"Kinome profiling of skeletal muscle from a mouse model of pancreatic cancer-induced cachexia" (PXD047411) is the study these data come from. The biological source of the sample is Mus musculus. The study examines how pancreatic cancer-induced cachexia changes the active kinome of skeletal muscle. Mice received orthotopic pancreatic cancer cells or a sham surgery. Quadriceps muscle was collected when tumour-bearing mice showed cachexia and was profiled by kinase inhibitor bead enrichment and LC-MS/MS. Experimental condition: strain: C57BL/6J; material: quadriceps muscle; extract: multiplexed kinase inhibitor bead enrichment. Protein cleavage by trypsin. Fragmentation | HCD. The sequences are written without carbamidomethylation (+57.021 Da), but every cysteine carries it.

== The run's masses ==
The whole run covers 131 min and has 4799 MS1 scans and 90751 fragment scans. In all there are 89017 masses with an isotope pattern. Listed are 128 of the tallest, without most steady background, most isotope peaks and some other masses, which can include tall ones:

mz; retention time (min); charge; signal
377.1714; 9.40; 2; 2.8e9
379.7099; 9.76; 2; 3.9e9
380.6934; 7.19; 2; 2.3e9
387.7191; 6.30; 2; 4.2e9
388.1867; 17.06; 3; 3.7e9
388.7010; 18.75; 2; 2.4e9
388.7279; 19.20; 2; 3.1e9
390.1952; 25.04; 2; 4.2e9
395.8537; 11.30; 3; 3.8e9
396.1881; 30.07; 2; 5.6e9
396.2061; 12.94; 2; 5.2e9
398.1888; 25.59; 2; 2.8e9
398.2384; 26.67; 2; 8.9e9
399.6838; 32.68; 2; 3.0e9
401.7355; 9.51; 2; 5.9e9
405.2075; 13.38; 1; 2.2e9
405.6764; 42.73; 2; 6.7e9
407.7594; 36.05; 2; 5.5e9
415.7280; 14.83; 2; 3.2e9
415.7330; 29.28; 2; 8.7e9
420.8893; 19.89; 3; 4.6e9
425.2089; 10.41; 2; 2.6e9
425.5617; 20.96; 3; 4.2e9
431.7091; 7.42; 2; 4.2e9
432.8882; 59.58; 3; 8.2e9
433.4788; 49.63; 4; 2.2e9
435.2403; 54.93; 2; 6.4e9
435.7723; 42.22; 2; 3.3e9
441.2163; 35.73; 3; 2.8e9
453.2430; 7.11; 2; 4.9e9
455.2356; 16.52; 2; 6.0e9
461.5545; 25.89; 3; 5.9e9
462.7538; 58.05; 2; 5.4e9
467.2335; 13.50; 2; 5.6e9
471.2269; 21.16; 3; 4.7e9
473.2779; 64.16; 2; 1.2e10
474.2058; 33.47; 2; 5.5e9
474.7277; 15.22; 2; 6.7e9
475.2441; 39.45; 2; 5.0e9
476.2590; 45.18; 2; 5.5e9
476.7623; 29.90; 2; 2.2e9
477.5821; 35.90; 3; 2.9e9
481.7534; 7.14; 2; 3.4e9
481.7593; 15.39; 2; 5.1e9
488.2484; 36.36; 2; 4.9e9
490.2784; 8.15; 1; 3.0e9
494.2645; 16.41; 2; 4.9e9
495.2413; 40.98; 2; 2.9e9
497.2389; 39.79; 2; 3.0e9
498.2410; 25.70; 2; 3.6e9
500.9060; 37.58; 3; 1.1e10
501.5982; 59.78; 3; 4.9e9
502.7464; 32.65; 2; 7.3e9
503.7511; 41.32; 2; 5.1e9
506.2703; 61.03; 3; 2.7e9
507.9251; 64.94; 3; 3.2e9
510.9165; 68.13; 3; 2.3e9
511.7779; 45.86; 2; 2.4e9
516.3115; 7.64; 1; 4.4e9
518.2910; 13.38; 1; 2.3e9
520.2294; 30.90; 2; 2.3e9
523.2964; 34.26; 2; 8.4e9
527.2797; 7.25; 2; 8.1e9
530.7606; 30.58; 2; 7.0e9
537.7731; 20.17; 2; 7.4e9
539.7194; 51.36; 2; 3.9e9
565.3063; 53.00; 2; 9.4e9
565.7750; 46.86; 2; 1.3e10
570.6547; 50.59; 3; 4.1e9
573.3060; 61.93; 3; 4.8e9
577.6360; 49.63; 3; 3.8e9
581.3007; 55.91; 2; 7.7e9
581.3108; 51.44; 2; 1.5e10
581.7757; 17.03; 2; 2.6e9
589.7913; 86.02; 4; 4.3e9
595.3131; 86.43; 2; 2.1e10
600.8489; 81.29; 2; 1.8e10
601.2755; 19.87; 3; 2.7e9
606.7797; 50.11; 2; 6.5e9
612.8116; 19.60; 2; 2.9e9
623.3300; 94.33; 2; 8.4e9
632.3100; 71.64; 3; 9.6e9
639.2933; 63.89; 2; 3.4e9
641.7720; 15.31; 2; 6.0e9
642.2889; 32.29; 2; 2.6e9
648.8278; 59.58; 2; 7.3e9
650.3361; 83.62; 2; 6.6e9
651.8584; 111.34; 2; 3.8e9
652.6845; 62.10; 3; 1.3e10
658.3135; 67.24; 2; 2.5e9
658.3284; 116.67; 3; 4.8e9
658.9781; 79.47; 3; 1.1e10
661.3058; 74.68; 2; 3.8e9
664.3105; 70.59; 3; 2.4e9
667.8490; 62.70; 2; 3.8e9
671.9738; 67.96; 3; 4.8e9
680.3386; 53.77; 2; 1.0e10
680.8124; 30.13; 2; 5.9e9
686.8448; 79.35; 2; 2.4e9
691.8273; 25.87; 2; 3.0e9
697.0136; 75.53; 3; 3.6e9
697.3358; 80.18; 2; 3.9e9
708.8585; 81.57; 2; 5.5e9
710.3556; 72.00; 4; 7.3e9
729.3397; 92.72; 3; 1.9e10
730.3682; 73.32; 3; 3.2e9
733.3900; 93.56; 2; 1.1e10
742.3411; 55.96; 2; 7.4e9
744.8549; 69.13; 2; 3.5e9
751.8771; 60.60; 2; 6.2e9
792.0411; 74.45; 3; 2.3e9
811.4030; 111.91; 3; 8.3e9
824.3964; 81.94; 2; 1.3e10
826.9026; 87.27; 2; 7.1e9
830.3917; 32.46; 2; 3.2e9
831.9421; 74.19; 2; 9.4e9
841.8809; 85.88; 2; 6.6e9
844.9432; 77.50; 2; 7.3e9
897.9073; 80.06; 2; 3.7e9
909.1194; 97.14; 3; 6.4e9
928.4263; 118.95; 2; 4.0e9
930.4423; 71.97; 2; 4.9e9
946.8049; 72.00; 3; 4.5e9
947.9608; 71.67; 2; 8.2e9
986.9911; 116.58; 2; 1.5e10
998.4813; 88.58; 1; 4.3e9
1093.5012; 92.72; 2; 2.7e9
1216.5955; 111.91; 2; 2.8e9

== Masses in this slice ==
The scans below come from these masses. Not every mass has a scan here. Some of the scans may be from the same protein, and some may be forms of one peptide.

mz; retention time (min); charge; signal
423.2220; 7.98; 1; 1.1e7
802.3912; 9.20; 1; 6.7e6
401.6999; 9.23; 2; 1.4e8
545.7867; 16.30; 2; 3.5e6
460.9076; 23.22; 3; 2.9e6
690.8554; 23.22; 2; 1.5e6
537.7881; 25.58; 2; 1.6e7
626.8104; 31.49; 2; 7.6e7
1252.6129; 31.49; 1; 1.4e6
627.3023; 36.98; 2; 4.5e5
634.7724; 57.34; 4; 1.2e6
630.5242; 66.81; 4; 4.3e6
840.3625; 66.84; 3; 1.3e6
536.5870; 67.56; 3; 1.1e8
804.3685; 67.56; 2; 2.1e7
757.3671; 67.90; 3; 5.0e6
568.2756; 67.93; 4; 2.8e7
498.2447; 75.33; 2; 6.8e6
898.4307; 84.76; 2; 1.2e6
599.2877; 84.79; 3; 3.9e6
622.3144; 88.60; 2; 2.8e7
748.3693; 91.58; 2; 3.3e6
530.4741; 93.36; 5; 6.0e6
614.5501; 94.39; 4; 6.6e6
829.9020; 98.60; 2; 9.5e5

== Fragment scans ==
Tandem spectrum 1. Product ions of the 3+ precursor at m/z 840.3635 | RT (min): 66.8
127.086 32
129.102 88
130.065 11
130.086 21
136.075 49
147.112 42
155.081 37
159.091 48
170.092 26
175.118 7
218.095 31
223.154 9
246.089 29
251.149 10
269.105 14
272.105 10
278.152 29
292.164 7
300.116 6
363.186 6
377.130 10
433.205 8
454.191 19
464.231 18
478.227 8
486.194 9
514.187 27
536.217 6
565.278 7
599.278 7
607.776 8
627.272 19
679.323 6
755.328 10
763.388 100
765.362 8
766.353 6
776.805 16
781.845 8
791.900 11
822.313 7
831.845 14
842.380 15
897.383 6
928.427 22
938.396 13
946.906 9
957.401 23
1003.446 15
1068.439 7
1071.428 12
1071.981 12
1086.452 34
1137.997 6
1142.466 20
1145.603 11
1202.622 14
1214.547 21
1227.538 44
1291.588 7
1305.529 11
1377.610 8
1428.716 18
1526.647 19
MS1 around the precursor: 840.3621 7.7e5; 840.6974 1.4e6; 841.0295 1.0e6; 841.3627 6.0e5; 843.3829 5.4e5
Matched peaks:
m/z 129.102: y1-H2O
m/z 130.086: y1-NH3
m/z 136.075: imm(Y)
m/z 147.112: y1
m/z 159.091: imm(W)
m/z 218.095: a2
m/z 223.154: int(HI-CO)
m/z 246.089: b2
m/z 251.149: int(HI)
m/z 269.105: int(MH)
m/z 278.152: y2
m/z 292.164: int(YK)
m/z 377.130: b3
m/z 464.231: y3
m/z 486.194: a4
m/z 514.187: b4
m/z 536.217: b9 2+
m/z 565.278: y4
m/z 599.278: a5
m/z 607.776: y9 2+
m/z 627.272: b5
m/z 679.323: y5
m/z 755.328: b6
m/z 938.396: y15-NH3 2+
m/z 946.906: y15 2+
m/z 1003.446: y16 2+
m/z 1068.439: y8-H2O
m/z 1071.428: b9
m/z 1071.981: y17 2+
m/z 1086.452: y8
m/z 1142.466: b10
m/z 1214.547: y9
m/z 1305.529: b11
m/z 1377.610: y10
Peptide: NMMHIQSDNAYKEDYNTWMK - 99%
Protein: Nebulin (Neb, A0A571BF58)

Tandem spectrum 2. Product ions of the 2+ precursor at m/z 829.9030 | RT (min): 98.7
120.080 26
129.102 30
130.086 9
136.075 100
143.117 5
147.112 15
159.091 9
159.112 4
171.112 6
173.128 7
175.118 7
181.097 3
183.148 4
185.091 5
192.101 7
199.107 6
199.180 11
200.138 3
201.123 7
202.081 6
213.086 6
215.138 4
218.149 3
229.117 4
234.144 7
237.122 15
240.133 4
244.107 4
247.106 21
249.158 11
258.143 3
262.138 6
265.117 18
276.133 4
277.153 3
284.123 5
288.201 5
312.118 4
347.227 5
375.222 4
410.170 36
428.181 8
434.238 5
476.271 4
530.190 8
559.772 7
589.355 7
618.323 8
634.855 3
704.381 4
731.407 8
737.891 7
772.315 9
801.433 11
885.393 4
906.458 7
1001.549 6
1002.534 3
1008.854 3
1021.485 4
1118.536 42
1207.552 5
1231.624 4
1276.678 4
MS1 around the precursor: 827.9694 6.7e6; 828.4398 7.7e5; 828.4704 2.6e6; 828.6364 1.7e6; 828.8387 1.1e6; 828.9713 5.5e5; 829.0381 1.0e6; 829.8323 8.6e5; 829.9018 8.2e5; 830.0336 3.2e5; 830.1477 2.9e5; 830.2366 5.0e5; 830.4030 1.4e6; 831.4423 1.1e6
Matched peaks:
m/z 129.102: y1-H2O
m/z 130.086: y1-NH3
m/z 136.075: imm(Y)
m/z 147.112: y1
m/z 173.128: int(LS-CO)
m/z 185.091: int(PD-CO)
m/z 201.123: int(LS)
m/z 213.086: int(PD)
m/z 229.117: int(DL)
m/z 234.144: y2
m/z 237.122: a2
m/z 247.106: b2-H2O
m/z 249.158: int(YL-CO)
m/z 265.117: b2
m/z 277.153: int(YL)
m/z 284.123: int(PDA)
m/z 347.227: y3
m/z 410.170: b3-H2O
m/z 428.181: b3
m/z 476.271: y4
m/z 530.190: int(PDAMD)
m/z 559.772: y10 2+
m/z 589.355: y5
m/z 704.381: y6
m/z 906.458: y8
m/z 1021.485: y9
m/z 1118.536: y10
m/z 1231.624: y11
Peptide: YTYLPDAMDLELSK - 99%
Protein: Nebulin (Neb, A0A571BF58)

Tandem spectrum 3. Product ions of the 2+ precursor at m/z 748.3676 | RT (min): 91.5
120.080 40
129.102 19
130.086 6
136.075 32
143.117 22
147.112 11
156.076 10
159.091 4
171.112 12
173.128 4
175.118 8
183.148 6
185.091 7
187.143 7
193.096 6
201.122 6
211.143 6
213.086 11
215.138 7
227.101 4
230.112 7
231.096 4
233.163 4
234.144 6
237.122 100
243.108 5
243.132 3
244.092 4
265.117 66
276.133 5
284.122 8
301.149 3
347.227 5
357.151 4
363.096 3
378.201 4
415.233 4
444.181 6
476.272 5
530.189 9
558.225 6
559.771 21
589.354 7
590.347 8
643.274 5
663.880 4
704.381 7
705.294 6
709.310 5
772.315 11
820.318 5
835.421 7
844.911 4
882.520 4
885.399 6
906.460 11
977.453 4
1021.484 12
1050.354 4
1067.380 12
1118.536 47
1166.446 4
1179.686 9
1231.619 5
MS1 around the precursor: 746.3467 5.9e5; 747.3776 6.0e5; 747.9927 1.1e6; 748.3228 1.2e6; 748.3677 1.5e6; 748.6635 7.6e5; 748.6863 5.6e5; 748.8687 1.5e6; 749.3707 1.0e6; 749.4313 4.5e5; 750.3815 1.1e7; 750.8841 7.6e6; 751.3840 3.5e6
Against scan 2, this peptide measures about 163.07 Da lighter. Shared peaks include scan 2's y4, y5, y6, y8, y9, y10, y10 2+ and y11. Shifted by that mass: that scan's b3 to 265.117 (b2 here).
Matched peaks:
m/z 129.102: y1-H2O
m/z 130.086: y1-NH3
m/z 136.075: imm(Y)
m/z 147.112: y1
m/z 173.128: int(LS-CO)
m/z 183.148: int(LP-CO)
m/z 185.091: int(PD-CO)
m/z 201.122: int(LS)
m/z 211.143: int(LP)
m/z 213.086: int(PD)
m/z 215.138: int(LE-CO)
m/z 234.144: y2
m/z 237.122: a2
m/z 243.132: int(LE)
m/z 265.117: b2
m/z 284.122: int(PDA)
m/z 347.227: y3
m/z 378.201: b3
m/z 476.272: y4
m/z 530.189: int(PDAMD)
m/z 559.771: y10 2+
m/z 589.354: y5
m/z 643.274: int(PDAMDL)
m/z 704.381: y6
m/z 835.421: y7
m/z 906.460: y8
m/z 1021.484: y9
m/z 1118.536: y10
m/z 1231.619: y11
Peptide: TYLPDAMDLELSK - 99%
Protein: Nebulin (Neb, A0A571BF58)

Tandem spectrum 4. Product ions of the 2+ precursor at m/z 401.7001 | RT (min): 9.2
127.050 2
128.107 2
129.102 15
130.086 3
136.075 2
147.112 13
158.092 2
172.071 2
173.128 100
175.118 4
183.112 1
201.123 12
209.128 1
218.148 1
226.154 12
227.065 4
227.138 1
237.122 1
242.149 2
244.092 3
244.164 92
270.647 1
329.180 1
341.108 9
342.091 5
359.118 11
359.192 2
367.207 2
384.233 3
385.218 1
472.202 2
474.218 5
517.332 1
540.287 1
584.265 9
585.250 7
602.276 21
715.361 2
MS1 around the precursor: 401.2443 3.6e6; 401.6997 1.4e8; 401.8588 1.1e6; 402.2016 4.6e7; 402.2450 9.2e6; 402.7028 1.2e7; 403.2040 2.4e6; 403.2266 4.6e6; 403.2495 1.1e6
Matched peaks:
m/z 129.102: y1-H2O
m/z 130.086: y1-NH3
m/z 147.112: y1
m/z 173.128: a2
m/z 183.112: b2-H2O
m/z 201.123: b2
m/z 226.154: y2-H2O
m/z 227.138: y2-NH3
m/z 242.149: int(LQ)
m/z 244.092: int(QD)
m/z 244.164: y2
m/z 329.180: b3
m/z 359.118: int(QDD)
m/z 359.192: y3
m/z 472.202: int(LQDD)
m/z 474.218: y4
m/z 584.265: y5-H2O
m/z 585.250: y5-NH3
m/z 602.276: y5
m/z 715.361: y6
Peptide: SLQDDPK - 99%
Protein: Nebulin (Neb, A0A571BF58)

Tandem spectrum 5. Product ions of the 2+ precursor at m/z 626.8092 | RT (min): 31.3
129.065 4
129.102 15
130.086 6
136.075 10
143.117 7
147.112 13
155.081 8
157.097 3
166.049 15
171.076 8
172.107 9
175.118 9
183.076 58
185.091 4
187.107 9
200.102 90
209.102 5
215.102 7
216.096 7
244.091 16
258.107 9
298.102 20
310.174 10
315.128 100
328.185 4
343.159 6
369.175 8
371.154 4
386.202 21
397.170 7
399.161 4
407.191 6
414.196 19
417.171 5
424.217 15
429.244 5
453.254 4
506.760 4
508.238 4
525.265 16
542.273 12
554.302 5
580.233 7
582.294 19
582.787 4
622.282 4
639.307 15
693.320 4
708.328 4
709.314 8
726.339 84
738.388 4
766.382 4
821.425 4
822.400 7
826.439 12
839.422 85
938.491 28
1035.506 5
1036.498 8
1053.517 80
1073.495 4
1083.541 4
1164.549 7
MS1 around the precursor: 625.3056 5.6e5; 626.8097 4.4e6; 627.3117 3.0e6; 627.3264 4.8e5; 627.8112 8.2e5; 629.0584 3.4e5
Matched peaks:
m/z 129.102: y1-H2O
m/z 130.086: y1-NH3
m/z 136.075: imm(Y)
m/z 147.112: y1
m/z 172.107: a2
m/z 183.076: b2-NH3
m/z 187.107: int(DV-CO)
m/z 200.102: b2
m/z 215.102: int(DV)
m/z 216.096: int(NT)
m/z 244.091: int(QD)
m/z 298.102: b3-NH3
m/z 310.174: y2
m/z 315.128: b3
m/z 328.185: int(DVI)
m/z 343.159: int(QDV)
m/z 386.202: a4
m/z 397.170: b4-NH3
m/z 407.191: y3-NH3
m/z 414.196: b4
m/z 417.171: int(SNTN)
m/z 424.217: y3
m/z 508.238: y4-NH3
m/z 525.265: y4
m/z 622.282: y5-NH3
m/z 639.307: y5
m/z 708.328: y6-H2O
m/z 709.314: y6-NH3
m/z 726.339: y6
m/z 822.400: y7-NH3
m/z 839.422: y7
m/z 938.491: y8
m/z 1035.506: y9-H2O
m/z 1036.498: y9-NH3
m/z 1053.517: y9
m/z 1164.549: y10-NH3
Peptide: AQDVISNTNYK - 99%
Protein: Nebulin (Neb, A0A571BF58)

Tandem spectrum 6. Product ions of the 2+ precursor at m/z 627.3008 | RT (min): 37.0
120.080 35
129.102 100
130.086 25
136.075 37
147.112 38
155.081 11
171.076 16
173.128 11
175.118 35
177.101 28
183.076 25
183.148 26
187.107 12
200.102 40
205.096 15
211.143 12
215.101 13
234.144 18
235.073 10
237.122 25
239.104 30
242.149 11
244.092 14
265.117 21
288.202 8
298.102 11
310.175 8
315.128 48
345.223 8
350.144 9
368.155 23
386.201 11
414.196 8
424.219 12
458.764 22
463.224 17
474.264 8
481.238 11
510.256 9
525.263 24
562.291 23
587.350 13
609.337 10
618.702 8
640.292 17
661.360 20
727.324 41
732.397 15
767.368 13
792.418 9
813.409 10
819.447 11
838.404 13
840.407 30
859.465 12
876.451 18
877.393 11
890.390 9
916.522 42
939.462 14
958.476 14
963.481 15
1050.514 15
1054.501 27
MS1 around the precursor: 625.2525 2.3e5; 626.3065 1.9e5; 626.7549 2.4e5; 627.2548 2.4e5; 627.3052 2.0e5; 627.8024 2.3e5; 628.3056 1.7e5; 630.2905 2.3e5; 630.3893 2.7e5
Against scan 5, this peptide measures about 0.98 Da heavier. The peaks in common include scan 5's b2, b3, b4, y1, y2, y3 and y4. Moved by the same mass: scan 5's y5 to 640.292, y6 to 727.324, y7 to 840.407, y9 to 1054.501.
Matched peaks:
m/z 129.102: y1-H2O
m/z 130.086: y1-NH3
m/z 136.075: imm(Y)
m/z 147.112: y1
m/z 183.076: b2-NH3
m/z 200.102: b2
m/z 298.102: b3-NH3
m/z 310.175: y2
m/z 315.128: b3
m/z 386.201: a4
m/z 414.196: b4
m/z 424.219: y3
m/z 510.256: b5-NH3
m/z 525.263: y4
m/z 640.292: y5
m/z 727.324: y6
m/z 840.407: y7
m/z 1054.501: y9
Peptide: AQDVISN[Deamidated]TNYK - 99%
Protein: Nebulin (Neb, A0A571BF58)

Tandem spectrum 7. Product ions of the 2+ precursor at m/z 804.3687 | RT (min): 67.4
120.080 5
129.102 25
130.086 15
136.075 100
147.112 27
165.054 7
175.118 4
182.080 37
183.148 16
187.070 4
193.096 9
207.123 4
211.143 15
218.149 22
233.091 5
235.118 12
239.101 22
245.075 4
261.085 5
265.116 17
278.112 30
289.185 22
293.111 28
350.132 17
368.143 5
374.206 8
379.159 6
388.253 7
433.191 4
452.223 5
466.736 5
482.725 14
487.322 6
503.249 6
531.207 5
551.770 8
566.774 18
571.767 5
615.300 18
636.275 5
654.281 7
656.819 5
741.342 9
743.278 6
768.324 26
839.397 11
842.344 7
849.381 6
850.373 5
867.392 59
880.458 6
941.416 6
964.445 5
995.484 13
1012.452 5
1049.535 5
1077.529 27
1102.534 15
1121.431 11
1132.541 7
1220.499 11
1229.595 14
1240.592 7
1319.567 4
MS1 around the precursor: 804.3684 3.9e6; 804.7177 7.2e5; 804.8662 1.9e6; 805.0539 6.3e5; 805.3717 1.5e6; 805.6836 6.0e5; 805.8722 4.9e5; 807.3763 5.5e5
Matched peaks:
m/z 120.080: imm(F)
m/z 129.102: y1-H2O
m/z 130.086: y1-NH3
m/z 136.075: imm(Y)
m/z 147.112: y1
m/z 207.123: int(PH-CO)
m/z 218.149: y2
m/z 235.118: int(PH)
m/z 261.085: b2-NH3
m/z 278.112: b2
m/z 289.185: y3
m/z 379.159: b3
m/z 388.253: y4
m/z 487.322: y5
m/z 566.774: y10 2+
m/z 615.300: y11 2+
m/z 656.819: y12-H2O 2+
m/z 743.278: int(PHDMFD)
m/z 880.458: y8
m/z 995.484: y9
m/z 1121.431: b9
m/z 1132.541: y10
m/z 1220.499: b10
m/z 1229.595: y11
m/z 1319.567: b11
Peptide: YNTPHDMFDVVAAK - 90%
Protein: Nebulin (Neb, A0A571BF58)

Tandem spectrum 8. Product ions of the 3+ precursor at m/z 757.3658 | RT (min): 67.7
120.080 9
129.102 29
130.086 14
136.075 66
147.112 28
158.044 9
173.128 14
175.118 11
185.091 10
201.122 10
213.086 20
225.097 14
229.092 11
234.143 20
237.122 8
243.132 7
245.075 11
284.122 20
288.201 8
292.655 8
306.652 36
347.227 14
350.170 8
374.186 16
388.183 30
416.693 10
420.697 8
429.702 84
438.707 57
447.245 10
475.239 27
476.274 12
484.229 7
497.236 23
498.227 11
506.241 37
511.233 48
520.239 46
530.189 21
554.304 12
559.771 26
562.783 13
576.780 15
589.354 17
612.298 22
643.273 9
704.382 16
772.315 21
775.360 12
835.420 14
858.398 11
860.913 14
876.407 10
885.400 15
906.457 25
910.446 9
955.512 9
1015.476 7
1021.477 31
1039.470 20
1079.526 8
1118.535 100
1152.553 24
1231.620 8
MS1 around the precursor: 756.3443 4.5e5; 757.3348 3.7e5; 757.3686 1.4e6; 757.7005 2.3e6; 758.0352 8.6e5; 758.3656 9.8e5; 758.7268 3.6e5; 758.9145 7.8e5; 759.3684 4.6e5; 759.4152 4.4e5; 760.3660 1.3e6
Compared with scan 2, the neutral mass is about 611.28 Da heavier. Shared peaks include scan 2's y4, y5, y6, y8, y9, y10, y10 2+ and y11. Moved by the same mass: scan 2's b2 to 876.407 (b7 here), b3 to 1039.470 (b8 here).
Matched peaks:
m/z 129.102: y1-H2O
m/z 130.086: y1-NH3
m/z 136.075: imm(Y)
m/z 147.112: y1
m/z 173.128: int(SL-CO)
m/z 185.091: int(PD-CO)
m/z 201.122: int(SL)
m/z 213.086: int(PD)
m/z 225.097: b2
m/z 234.143: y2
m/z 243.132: int(LE)
m/z 284.122: int(PDA)
m/z 306.652: b5 2+
m/z 347.227: y3
m/z 388.183: b6 2+
m/z 429.702: b7-H2O 2+
m/z 438.707: b7 2+
m/z 447.245: a4
m/z 475.239: b4
m/z 476.274: y4
m/z 511.233: b8-H2O 2+
m/z 520.239: b8 2+
m/z 530.189: int(PDAMD)
m/z 559.771: y10 2+
m/z 576.780: b9 2+
m/z 589.354: y5
m/z 612.298: b5
m/z 643.273: int(PDAMDL)
m/z 704.382: y6
m/z 775.360: b6
m/z 835.420: y7
m/z 858.398: b7-H2O
m/z 876.407: b7
m/z 906.457: y8
m/z 1021.477: y9
m/z 1039.470: b8
m/z 1118.535: y10
m/z 1152.553: b9
m/z 1231.620: y11
Peptide: HSLHHYTYLPDAMDLELSK - 99%
Protein: Nebulin (Neb, A0A571BF58)

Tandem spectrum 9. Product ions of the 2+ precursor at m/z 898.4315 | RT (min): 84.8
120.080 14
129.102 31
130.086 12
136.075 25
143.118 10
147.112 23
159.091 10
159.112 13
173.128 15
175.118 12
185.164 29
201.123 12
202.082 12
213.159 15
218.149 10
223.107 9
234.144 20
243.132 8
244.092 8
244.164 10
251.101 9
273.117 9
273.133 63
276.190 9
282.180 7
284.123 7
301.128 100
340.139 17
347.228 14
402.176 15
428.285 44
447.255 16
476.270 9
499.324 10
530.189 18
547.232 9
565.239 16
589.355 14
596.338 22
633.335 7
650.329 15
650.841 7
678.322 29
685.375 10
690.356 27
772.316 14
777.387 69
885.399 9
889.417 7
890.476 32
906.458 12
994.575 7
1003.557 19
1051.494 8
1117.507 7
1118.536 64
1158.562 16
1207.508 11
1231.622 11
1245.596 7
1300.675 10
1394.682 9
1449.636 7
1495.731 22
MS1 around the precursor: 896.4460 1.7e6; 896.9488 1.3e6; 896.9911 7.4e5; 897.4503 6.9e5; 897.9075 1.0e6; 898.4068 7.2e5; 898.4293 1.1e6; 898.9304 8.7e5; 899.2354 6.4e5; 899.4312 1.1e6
Relative to scan 2, this peptide measures about 137.06 Da heavier. The peaks in common include scan 2's y1, y2, y3, y4, y5, y8, y10 and y11. Shifted by that mass: scan 2's b2 to 402.176 (b3 here), b3 to 565.239 (b4 here).
Matched peaks:
m/z 129.102: y1-H2O
m/z 130.086: y1-NH3
m/z 136.075: imm(Y)
m/z 147.112: y1
m/z 173.128: int(LS-CO)
m/z 201.123: int(LS)
m/z 234.144: y2
m/z 243.132: int(LE)
m/z 273.133: a2
m/z 284.123: int(PDA)
m/z 301.128: b2
m/z 347.228: y3
m/z 402.176: b3
m/z 476.270: y4
m/z 530.189: int(PDAMD)
m/z 547.232: b4-H2O
m/z 565.239: b4
m/z 589.355: y5
m/z 650.329: a5
m/z 678.322: b5
m/z 889.417: prec-H2O 2+
m/z 906.458: y8
m/z 1118.536: y10
m/z 1207.508: b10
m/z 1231.622: y11
m/z 1394.682: y12
m/z 1449.636: b12
m/z 1495.731: y13
Peptide: HYTYLPDAMDLELSK - 99%
Protein: Nebulin (Neb, A0A571BF58)

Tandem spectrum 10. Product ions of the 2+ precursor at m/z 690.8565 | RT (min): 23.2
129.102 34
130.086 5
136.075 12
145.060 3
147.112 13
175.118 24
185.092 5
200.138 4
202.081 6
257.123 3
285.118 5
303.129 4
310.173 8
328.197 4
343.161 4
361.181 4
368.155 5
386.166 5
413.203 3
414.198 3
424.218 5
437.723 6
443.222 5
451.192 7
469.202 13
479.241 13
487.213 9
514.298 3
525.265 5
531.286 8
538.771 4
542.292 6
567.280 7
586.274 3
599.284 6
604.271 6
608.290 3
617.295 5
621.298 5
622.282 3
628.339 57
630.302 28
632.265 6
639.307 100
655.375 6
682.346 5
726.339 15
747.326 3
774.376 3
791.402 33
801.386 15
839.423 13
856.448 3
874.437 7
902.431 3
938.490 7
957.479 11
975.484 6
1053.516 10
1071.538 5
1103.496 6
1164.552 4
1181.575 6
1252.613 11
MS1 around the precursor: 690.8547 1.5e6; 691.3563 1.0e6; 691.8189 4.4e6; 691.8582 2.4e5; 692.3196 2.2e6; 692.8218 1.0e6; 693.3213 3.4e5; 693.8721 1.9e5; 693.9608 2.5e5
Relative to scan 5, this peptide measures about 128.09 Da heavier. Recurring here: that scan's y2, y3, y4, y5, y6, y7, y8 and y9. Moved by the same mass: scan 5's b2 to 328.197 (b3 here), b3 to 443.222 (b4 here), b4 to 542.292 (b5 here).
Matched peaks:
m/z 129.102: y1-H2O
m/z 130.086: y1-NH3
m/z 136.075: imm(Y)
m/z 147.112: y1
m/z 200.138: b2
m/z 202.081: int(SN)
m/z 285.118: int(SNT-H2O)
m/z 303.129: int(SNT)
m/z 310.173: y2
m/z 328.197: b3
m/z 343.161: int(QDV)
m/z 414.198: int(AQDV)
m/z 424.218: y3
m/z 443.222: b4
m/z 514.298: a5
m/z 525.265: y4
m/z 542.292: b5
m/z 621.298: y5-H2O
m/z 622.282: y5-NH3
m/z 639.307: y5
m/z 655.375: b6
m/z 682.346: prec-NH3 2+
m/z 726.339: y6
m/z 839.423: y7
m/z 856.448: b8
m/z 938.490: y8
m/z 1053.516: y9
m/z 1071.538: b10
m/z 1164.552: y10-NH3
m/z 1181.575: y10
m/z 1252.613: y11
Peptide: KAQDVISNTNYK - 99%
Protein: Nebulin (Neb, A0A571BF58)

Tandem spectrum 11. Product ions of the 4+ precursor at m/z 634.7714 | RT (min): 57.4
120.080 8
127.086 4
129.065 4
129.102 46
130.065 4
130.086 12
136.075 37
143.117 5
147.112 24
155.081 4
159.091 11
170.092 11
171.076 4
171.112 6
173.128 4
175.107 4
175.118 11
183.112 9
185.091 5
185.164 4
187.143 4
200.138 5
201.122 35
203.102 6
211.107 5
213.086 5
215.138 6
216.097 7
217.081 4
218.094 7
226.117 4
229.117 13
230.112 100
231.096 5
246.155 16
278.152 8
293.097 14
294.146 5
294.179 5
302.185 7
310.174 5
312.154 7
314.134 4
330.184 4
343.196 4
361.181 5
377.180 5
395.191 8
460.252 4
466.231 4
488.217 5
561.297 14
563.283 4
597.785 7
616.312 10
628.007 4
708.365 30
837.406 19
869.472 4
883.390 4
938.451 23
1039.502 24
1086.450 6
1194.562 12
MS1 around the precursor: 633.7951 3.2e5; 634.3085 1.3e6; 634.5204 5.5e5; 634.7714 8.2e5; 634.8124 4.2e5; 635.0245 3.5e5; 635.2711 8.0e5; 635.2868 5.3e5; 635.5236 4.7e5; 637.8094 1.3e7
Matched peaks:
m/z 129.102: y1-H2O
m/z 130.086: y1-NH3
m/z 136.075: imm(Y)
m/z 147.112: y1
m/z 159.091: imm(W)
m/z 218.094: a2
m/z 278.152: y2
m/z 1086.450: y8
Peptide: NMM[Oxidation]HIQSDNAYKEDYNTWMK as its M+1 isotope - 30% / NM[Oxidation]MHIQSDNAYKEDYNTWMK as its M+1 isotope - 25%
Same sequence; the site is what is uncertain.
Protein: Nebulin (Neb, A0A571BF58), if the peptide is right

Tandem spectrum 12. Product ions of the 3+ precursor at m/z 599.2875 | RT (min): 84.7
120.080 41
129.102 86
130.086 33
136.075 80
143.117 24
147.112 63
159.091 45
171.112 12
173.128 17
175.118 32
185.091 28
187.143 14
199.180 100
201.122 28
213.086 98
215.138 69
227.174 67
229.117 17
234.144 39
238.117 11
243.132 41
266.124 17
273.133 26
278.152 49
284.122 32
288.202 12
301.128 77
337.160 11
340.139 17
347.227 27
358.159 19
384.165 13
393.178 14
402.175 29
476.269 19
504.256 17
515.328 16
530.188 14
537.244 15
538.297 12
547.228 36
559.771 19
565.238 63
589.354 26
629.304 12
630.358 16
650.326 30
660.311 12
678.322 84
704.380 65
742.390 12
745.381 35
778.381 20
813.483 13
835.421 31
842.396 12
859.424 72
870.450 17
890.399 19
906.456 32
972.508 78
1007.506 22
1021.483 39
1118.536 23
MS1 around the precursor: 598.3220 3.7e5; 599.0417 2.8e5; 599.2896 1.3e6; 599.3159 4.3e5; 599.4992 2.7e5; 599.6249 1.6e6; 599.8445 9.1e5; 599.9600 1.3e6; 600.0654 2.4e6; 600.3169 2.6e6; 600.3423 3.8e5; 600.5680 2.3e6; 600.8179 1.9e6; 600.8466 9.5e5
Same neutral mass as scan 9, at another charge and at about the same time. The peaks in common include that scan's b5, y1, y2, y3, y4, y5, y8 and y10.
Matched peaks:
m/z 129.102: y1-H2O
m/z 130.086: y1-NH3
m/z 136.075: imm(Y)
m/z 147.112: y1
m/z 234.144: y2
m/z 273.133: a2
m/z 284.122: int(PDA)
m/z 301.128: b2
m/z 347.227: y3
m/z 358.159: int(DLE)
m/z 384.165: b3-H2O
m/z 402.175: b3
m/z 476.269: y4
m/z 530.188: int(PDAMD)
m/z 537.244: a4
m/z 547.228: b4-H2O
m/z 559.771: y10 2+
m/z 565.238: b4
m/z 589.354: y5
m/z 650.326: a5
m/z 660.311: b5-H2O
m/z 678.322: b5
m/z 704.380: y6
m/z 835.421: y7
m/z 890.399: b7
m/z 906.456: y8
m/z 1021.483: y9
m/z 1118.536: y10
Peptide: HYTYLPDAMDLELSK - 99%
Protein: Nebulin (Neb, A0A571BF58)

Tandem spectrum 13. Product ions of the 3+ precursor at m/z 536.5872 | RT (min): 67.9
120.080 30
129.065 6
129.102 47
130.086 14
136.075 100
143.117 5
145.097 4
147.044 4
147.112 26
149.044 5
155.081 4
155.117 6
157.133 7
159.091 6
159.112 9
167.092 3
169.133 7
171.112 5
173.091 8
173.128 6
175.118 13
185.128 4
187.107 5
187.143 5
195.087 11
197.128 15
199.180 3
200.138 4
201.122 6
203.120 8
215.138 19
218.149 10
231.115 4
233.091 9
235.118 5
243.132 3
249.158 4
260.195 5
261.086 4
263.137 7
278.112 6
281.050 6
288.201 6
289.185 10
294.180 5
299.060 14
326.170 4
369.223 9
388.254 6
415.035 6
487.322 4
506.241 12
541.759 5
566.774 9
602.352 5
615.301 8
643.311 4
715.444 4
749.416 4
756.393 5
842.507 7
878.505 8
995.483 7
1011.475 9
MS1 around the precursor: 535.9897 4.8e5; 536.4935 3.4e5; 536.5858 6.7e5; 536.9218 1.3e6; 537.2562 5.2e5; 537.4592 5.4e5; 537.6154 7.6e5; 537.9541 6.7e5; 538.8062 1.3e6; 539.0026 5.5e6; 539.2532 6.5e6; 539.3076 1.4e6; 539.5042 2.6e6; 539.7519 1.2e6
The same neutral mass as scan 7, at another charge and at about the same time. Shared peaks include that scan's y1, y2, y3, y4, y5, y9, y10 2+ and y11 2+.
Matched peaks:
m/z 120.080: imm(F)
m/z 129.102: y1-H2O
m/z 130.086: y1-NH3
m/z 136.075: imm(Y)
m/z 143.117: int(VA-CO)
m/z 145.097: y3 2+
m/z 147.112: y1
m/z 171.112: int(VA)
m/z 200.138: y2-H2O
m/z 201.122: y2-NH3
m/z 218.149: y2
m/z 235.118: int(PH)
m/z 261.086: b2-NH3
m/z 278.112: b2
m/z 289.185: y3
m/z 388.254: y4
m/z 487.322: y5
m/z 566.774: y10 2+
m/z 602.352: y6
m/z 615.301: y11 2+
m/z 749.416: y7
m/z 995.483: y9
Peptide: YNTPHDMFDVVAAK - 99%
Protein: Nebulin (Neb, A0A571BF58)

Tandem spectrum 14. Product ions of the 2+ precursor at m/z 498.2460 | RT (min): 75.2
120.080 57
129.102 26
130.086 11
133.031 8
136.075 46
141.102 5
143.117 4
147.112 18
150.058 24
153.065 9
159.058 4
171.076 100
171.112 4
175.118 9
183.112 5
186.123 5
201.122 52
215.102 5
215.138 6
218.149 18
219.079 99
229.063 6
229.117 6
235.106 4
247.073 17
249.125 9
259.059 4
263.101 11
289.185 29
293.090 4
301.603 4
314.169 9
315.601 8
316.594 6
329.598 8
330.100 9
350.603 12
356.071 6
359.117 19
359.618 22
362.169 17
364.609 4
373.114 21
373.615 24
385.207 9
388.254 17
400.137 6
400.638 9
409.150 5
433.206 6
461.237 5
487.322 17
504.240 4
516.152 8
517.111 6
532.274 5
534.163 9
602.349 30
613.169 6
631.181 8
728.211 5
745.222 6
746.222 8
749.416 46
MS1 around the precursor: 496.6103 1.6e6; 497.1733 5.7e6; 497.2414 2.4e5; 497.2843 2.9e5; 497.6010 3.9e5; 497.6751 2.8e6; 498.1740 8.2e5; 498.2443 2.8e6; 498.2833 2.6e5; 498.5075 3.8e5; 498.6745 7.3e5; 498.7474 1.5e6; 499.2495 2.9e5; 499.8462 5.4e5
Relative to scan 7, the neutral mass is about 612.25 Da lighter. The peaks in common include scan 7's y1, y2, y3, y4 and y5.
Matched peaks:
m/z 120.080: imm(F)
m/z 129.102: y1-H2O
m/z 130.086: y1-NH3
m/z 143.117: int(VA-CO)
m/z 147.112: y1
m/z 171.112: int(VA)
m/z 201.122: y2-NH3
m/z 215.102: int(DV)
m/z 218.149: y2
m/z 219.079: a2
m/z 229.063: b2-H2O
m/z 235.106: int(FD-CO)
m/z 247.073: b2
m/z 263.101: int(FD)
m/z 289.185: y3
m/z 314.169: int(DVV)
m/z 362.169: int(FDV)
m/z 385.207: int(DVVA)
m/z 388.254: y4
m/z 461.237: int(FDVV)
m/z 487.322: y5
m/z 602.349: y6
m/z 749.416: y7
Peptide: DMFDVVAAK - 99%
Protein: Nebulin (Neb, A0A571BF58)

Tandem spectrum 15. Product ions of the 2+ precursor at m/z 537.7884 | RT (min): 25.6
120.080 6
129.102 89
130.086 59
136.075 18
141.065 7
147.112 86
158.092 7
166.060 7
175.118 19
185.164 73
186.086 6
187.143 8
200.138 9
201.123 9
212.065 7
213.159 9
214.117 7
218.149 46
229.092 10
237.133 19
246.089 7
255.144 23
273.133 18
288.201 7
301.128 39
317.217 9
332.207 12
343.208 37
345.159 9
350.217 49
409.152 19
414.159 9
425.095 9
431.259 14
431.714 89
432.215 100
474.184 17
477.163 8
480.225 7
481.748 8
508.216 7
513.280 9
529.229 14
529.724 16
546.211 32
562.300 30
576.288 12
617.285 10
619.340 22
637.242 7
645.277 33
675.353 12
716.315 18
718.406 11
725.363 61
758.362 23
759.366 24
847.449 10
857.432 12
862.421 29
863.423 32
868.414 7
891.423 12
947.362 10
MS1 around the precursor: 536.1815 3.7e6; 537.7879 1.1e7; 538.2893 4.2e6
Matched peaks:
m/z 129.102: y1-H2O
m/z 130.086: y1-NH3
m/z 136.075: imm(Y)
m/z 147.112: y1
m/z 185.164: a2
m/z 200.138: y2-H2O
m/z 201.123: y2-NH3
m/z 213.159: b2
m/z 214.117: int(NV)
m/z 218.149: y2
m/z 237.133: int(VH)
m/z 246.089: int(MN)
m/z 273.133: int(HY-CO)
m/z 301.128: int(HY)
m/z 317.217: y3
m/z 332.207: b3-H2O
m/z 345.159: int(MNV)
m/z 350.217: b3
m/z 409.152: int(YMN)
m/z 431.259: y4
m/z 431.714: y7 2+
m/z 508.216: int(YMNV)
m/z 513.280: b4
m/z 546.211: int(HYMN)
m/z 562.300: y5
m/z 725.363: y6
m/z 758.362: b6
m/z 857.432: b7
m/z 862.421: y7
m/z 863.423: y7 M+1
Peptide: LVHYMNVAK - 99%
Protein: Nebulin (Neb, A0A571BF58)

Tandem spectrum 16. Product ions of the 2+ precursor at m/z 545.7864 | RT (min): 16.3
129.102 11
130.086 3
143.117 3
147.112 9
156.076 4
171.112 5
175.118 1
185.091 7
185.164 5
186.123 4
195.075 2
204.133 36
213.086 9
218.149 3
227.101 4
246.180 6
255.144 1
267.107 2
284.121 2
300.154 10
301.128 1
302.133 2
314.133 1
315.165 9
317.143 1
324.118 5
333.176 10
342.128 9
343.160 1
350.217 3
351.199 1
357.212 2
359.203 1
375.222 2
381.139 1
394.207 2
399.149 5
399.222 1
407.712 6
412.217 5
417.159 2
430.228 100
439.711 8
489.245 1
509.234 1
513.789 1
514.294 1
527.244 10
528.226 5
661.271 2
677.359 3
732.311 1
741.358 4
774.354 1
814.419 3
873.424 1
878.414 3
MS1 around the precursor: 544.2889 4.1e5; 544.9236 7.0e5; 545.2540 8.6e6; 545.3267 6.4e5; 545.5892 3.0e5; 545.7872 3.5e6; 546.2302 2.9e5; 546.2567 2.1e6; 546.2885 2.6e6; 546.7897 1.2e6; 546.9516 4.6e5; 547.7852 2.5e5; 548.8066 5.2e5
Relative to scan 15, this peptide measures about 16.00 Da heavier. Shared peaks include scan 15's b3, y1 and y2. Shifted by that mass, divided by the ion's charge: that scan's b6 to 774.354, b7 to 873.424, y6 to 741.358, y7 to 878.414, y7 2+ to 439.711.
Matched peaks:
m/z 129.102: y1-H2O
m/z 130.086: y1-NH3
m/z 147.112: y1
m/z 185.164: a2
m/z 218.149: y2
m/z 350.217: b3
m/z 407.712: y7-CH4SO 2+
m/z 439.711: y7 2+
m/z 489.245: y8 2+
m/z 513.789: prec-CH4SO 2+
m/z 514.294: y5-CH4SO
m/z 677.359: y6-CH4SO
m/z 741.358: y6
m/z 774.354: b6
m/z 814.419: y7-CH4SO
m/z 873.424: b7
m/z 878.414: y7
Peptide: LVHYM[Oxidation]NVAK - 90%
Protein: Nebulin (Neb, A0A571BF58)

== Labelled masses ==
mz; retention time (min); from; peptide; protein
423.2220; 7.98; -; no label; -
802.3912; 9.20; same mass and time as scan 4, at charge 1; SLQDDPK; Neb
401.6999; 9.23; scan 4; SLQDDPK; Neb
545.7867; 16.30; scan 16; LVHYM[Oxidation]NVAK; Neb
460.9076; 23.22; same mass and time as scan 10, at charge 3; KAQDVISNTNYK; Neb
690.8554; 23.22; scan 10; KAQDVISNTNYK; Neb
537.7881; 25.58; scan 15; LVHYMNVAK; Neb
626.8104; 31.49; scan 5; AQDVISNTNYK; Neb
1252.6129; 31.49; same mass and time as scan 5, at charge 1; AQDVISNTNYK; Neb
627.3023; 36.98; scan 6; AQDVISN[Deamidated]TNYK; Neb
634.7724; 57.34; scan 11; NMM[Oxidation]HIQSDNAYKEDYNTWMK as its M+1 isotope (only a guess); Neb, if the peptide is right
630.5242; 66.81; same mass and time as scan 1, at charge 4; NMMHIQSDNAYKEDYNTWMK; Neb
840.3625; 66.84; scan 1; NMMHIQSDNAYKEDYNTWMK; Neb
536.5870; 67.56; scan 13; YNTPHDMFDVVAAK; Neb
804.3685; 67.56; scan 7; YNTPHDMFDVVAAK; Neb
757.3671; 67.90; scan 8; HSLHHYTYLPDAMDLELSK; Neb
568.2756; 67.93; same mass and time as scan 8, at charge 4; HSLHHYTYLPDAMDLELSK; Neb
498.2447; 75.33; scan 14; DMFDVVAAK; Neb
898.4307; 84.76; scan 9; HYTYLPDAMDLELSK; Neb
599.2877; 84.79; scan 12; HYTYLPDAMDLELSK; Neb
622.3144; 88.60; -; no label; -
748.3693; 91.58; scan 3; TYLPDAMDLELSK; Neb
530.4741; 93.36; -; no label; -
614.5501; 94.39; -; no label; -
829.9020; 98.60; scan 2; YTYLPDAMDLELSK; Neb

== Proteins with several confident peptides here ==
- Scans 1, 2, 3, 4, 5, 6, 7, 8, 9, 10, 12, 13, 14, 15 and 16: 11 peptides of Nebulin (Neb, A0A571BF58). These scans cover residues 1099-1114 and 1132-1196 of its 7523 residues. Scan 11 may belong here too.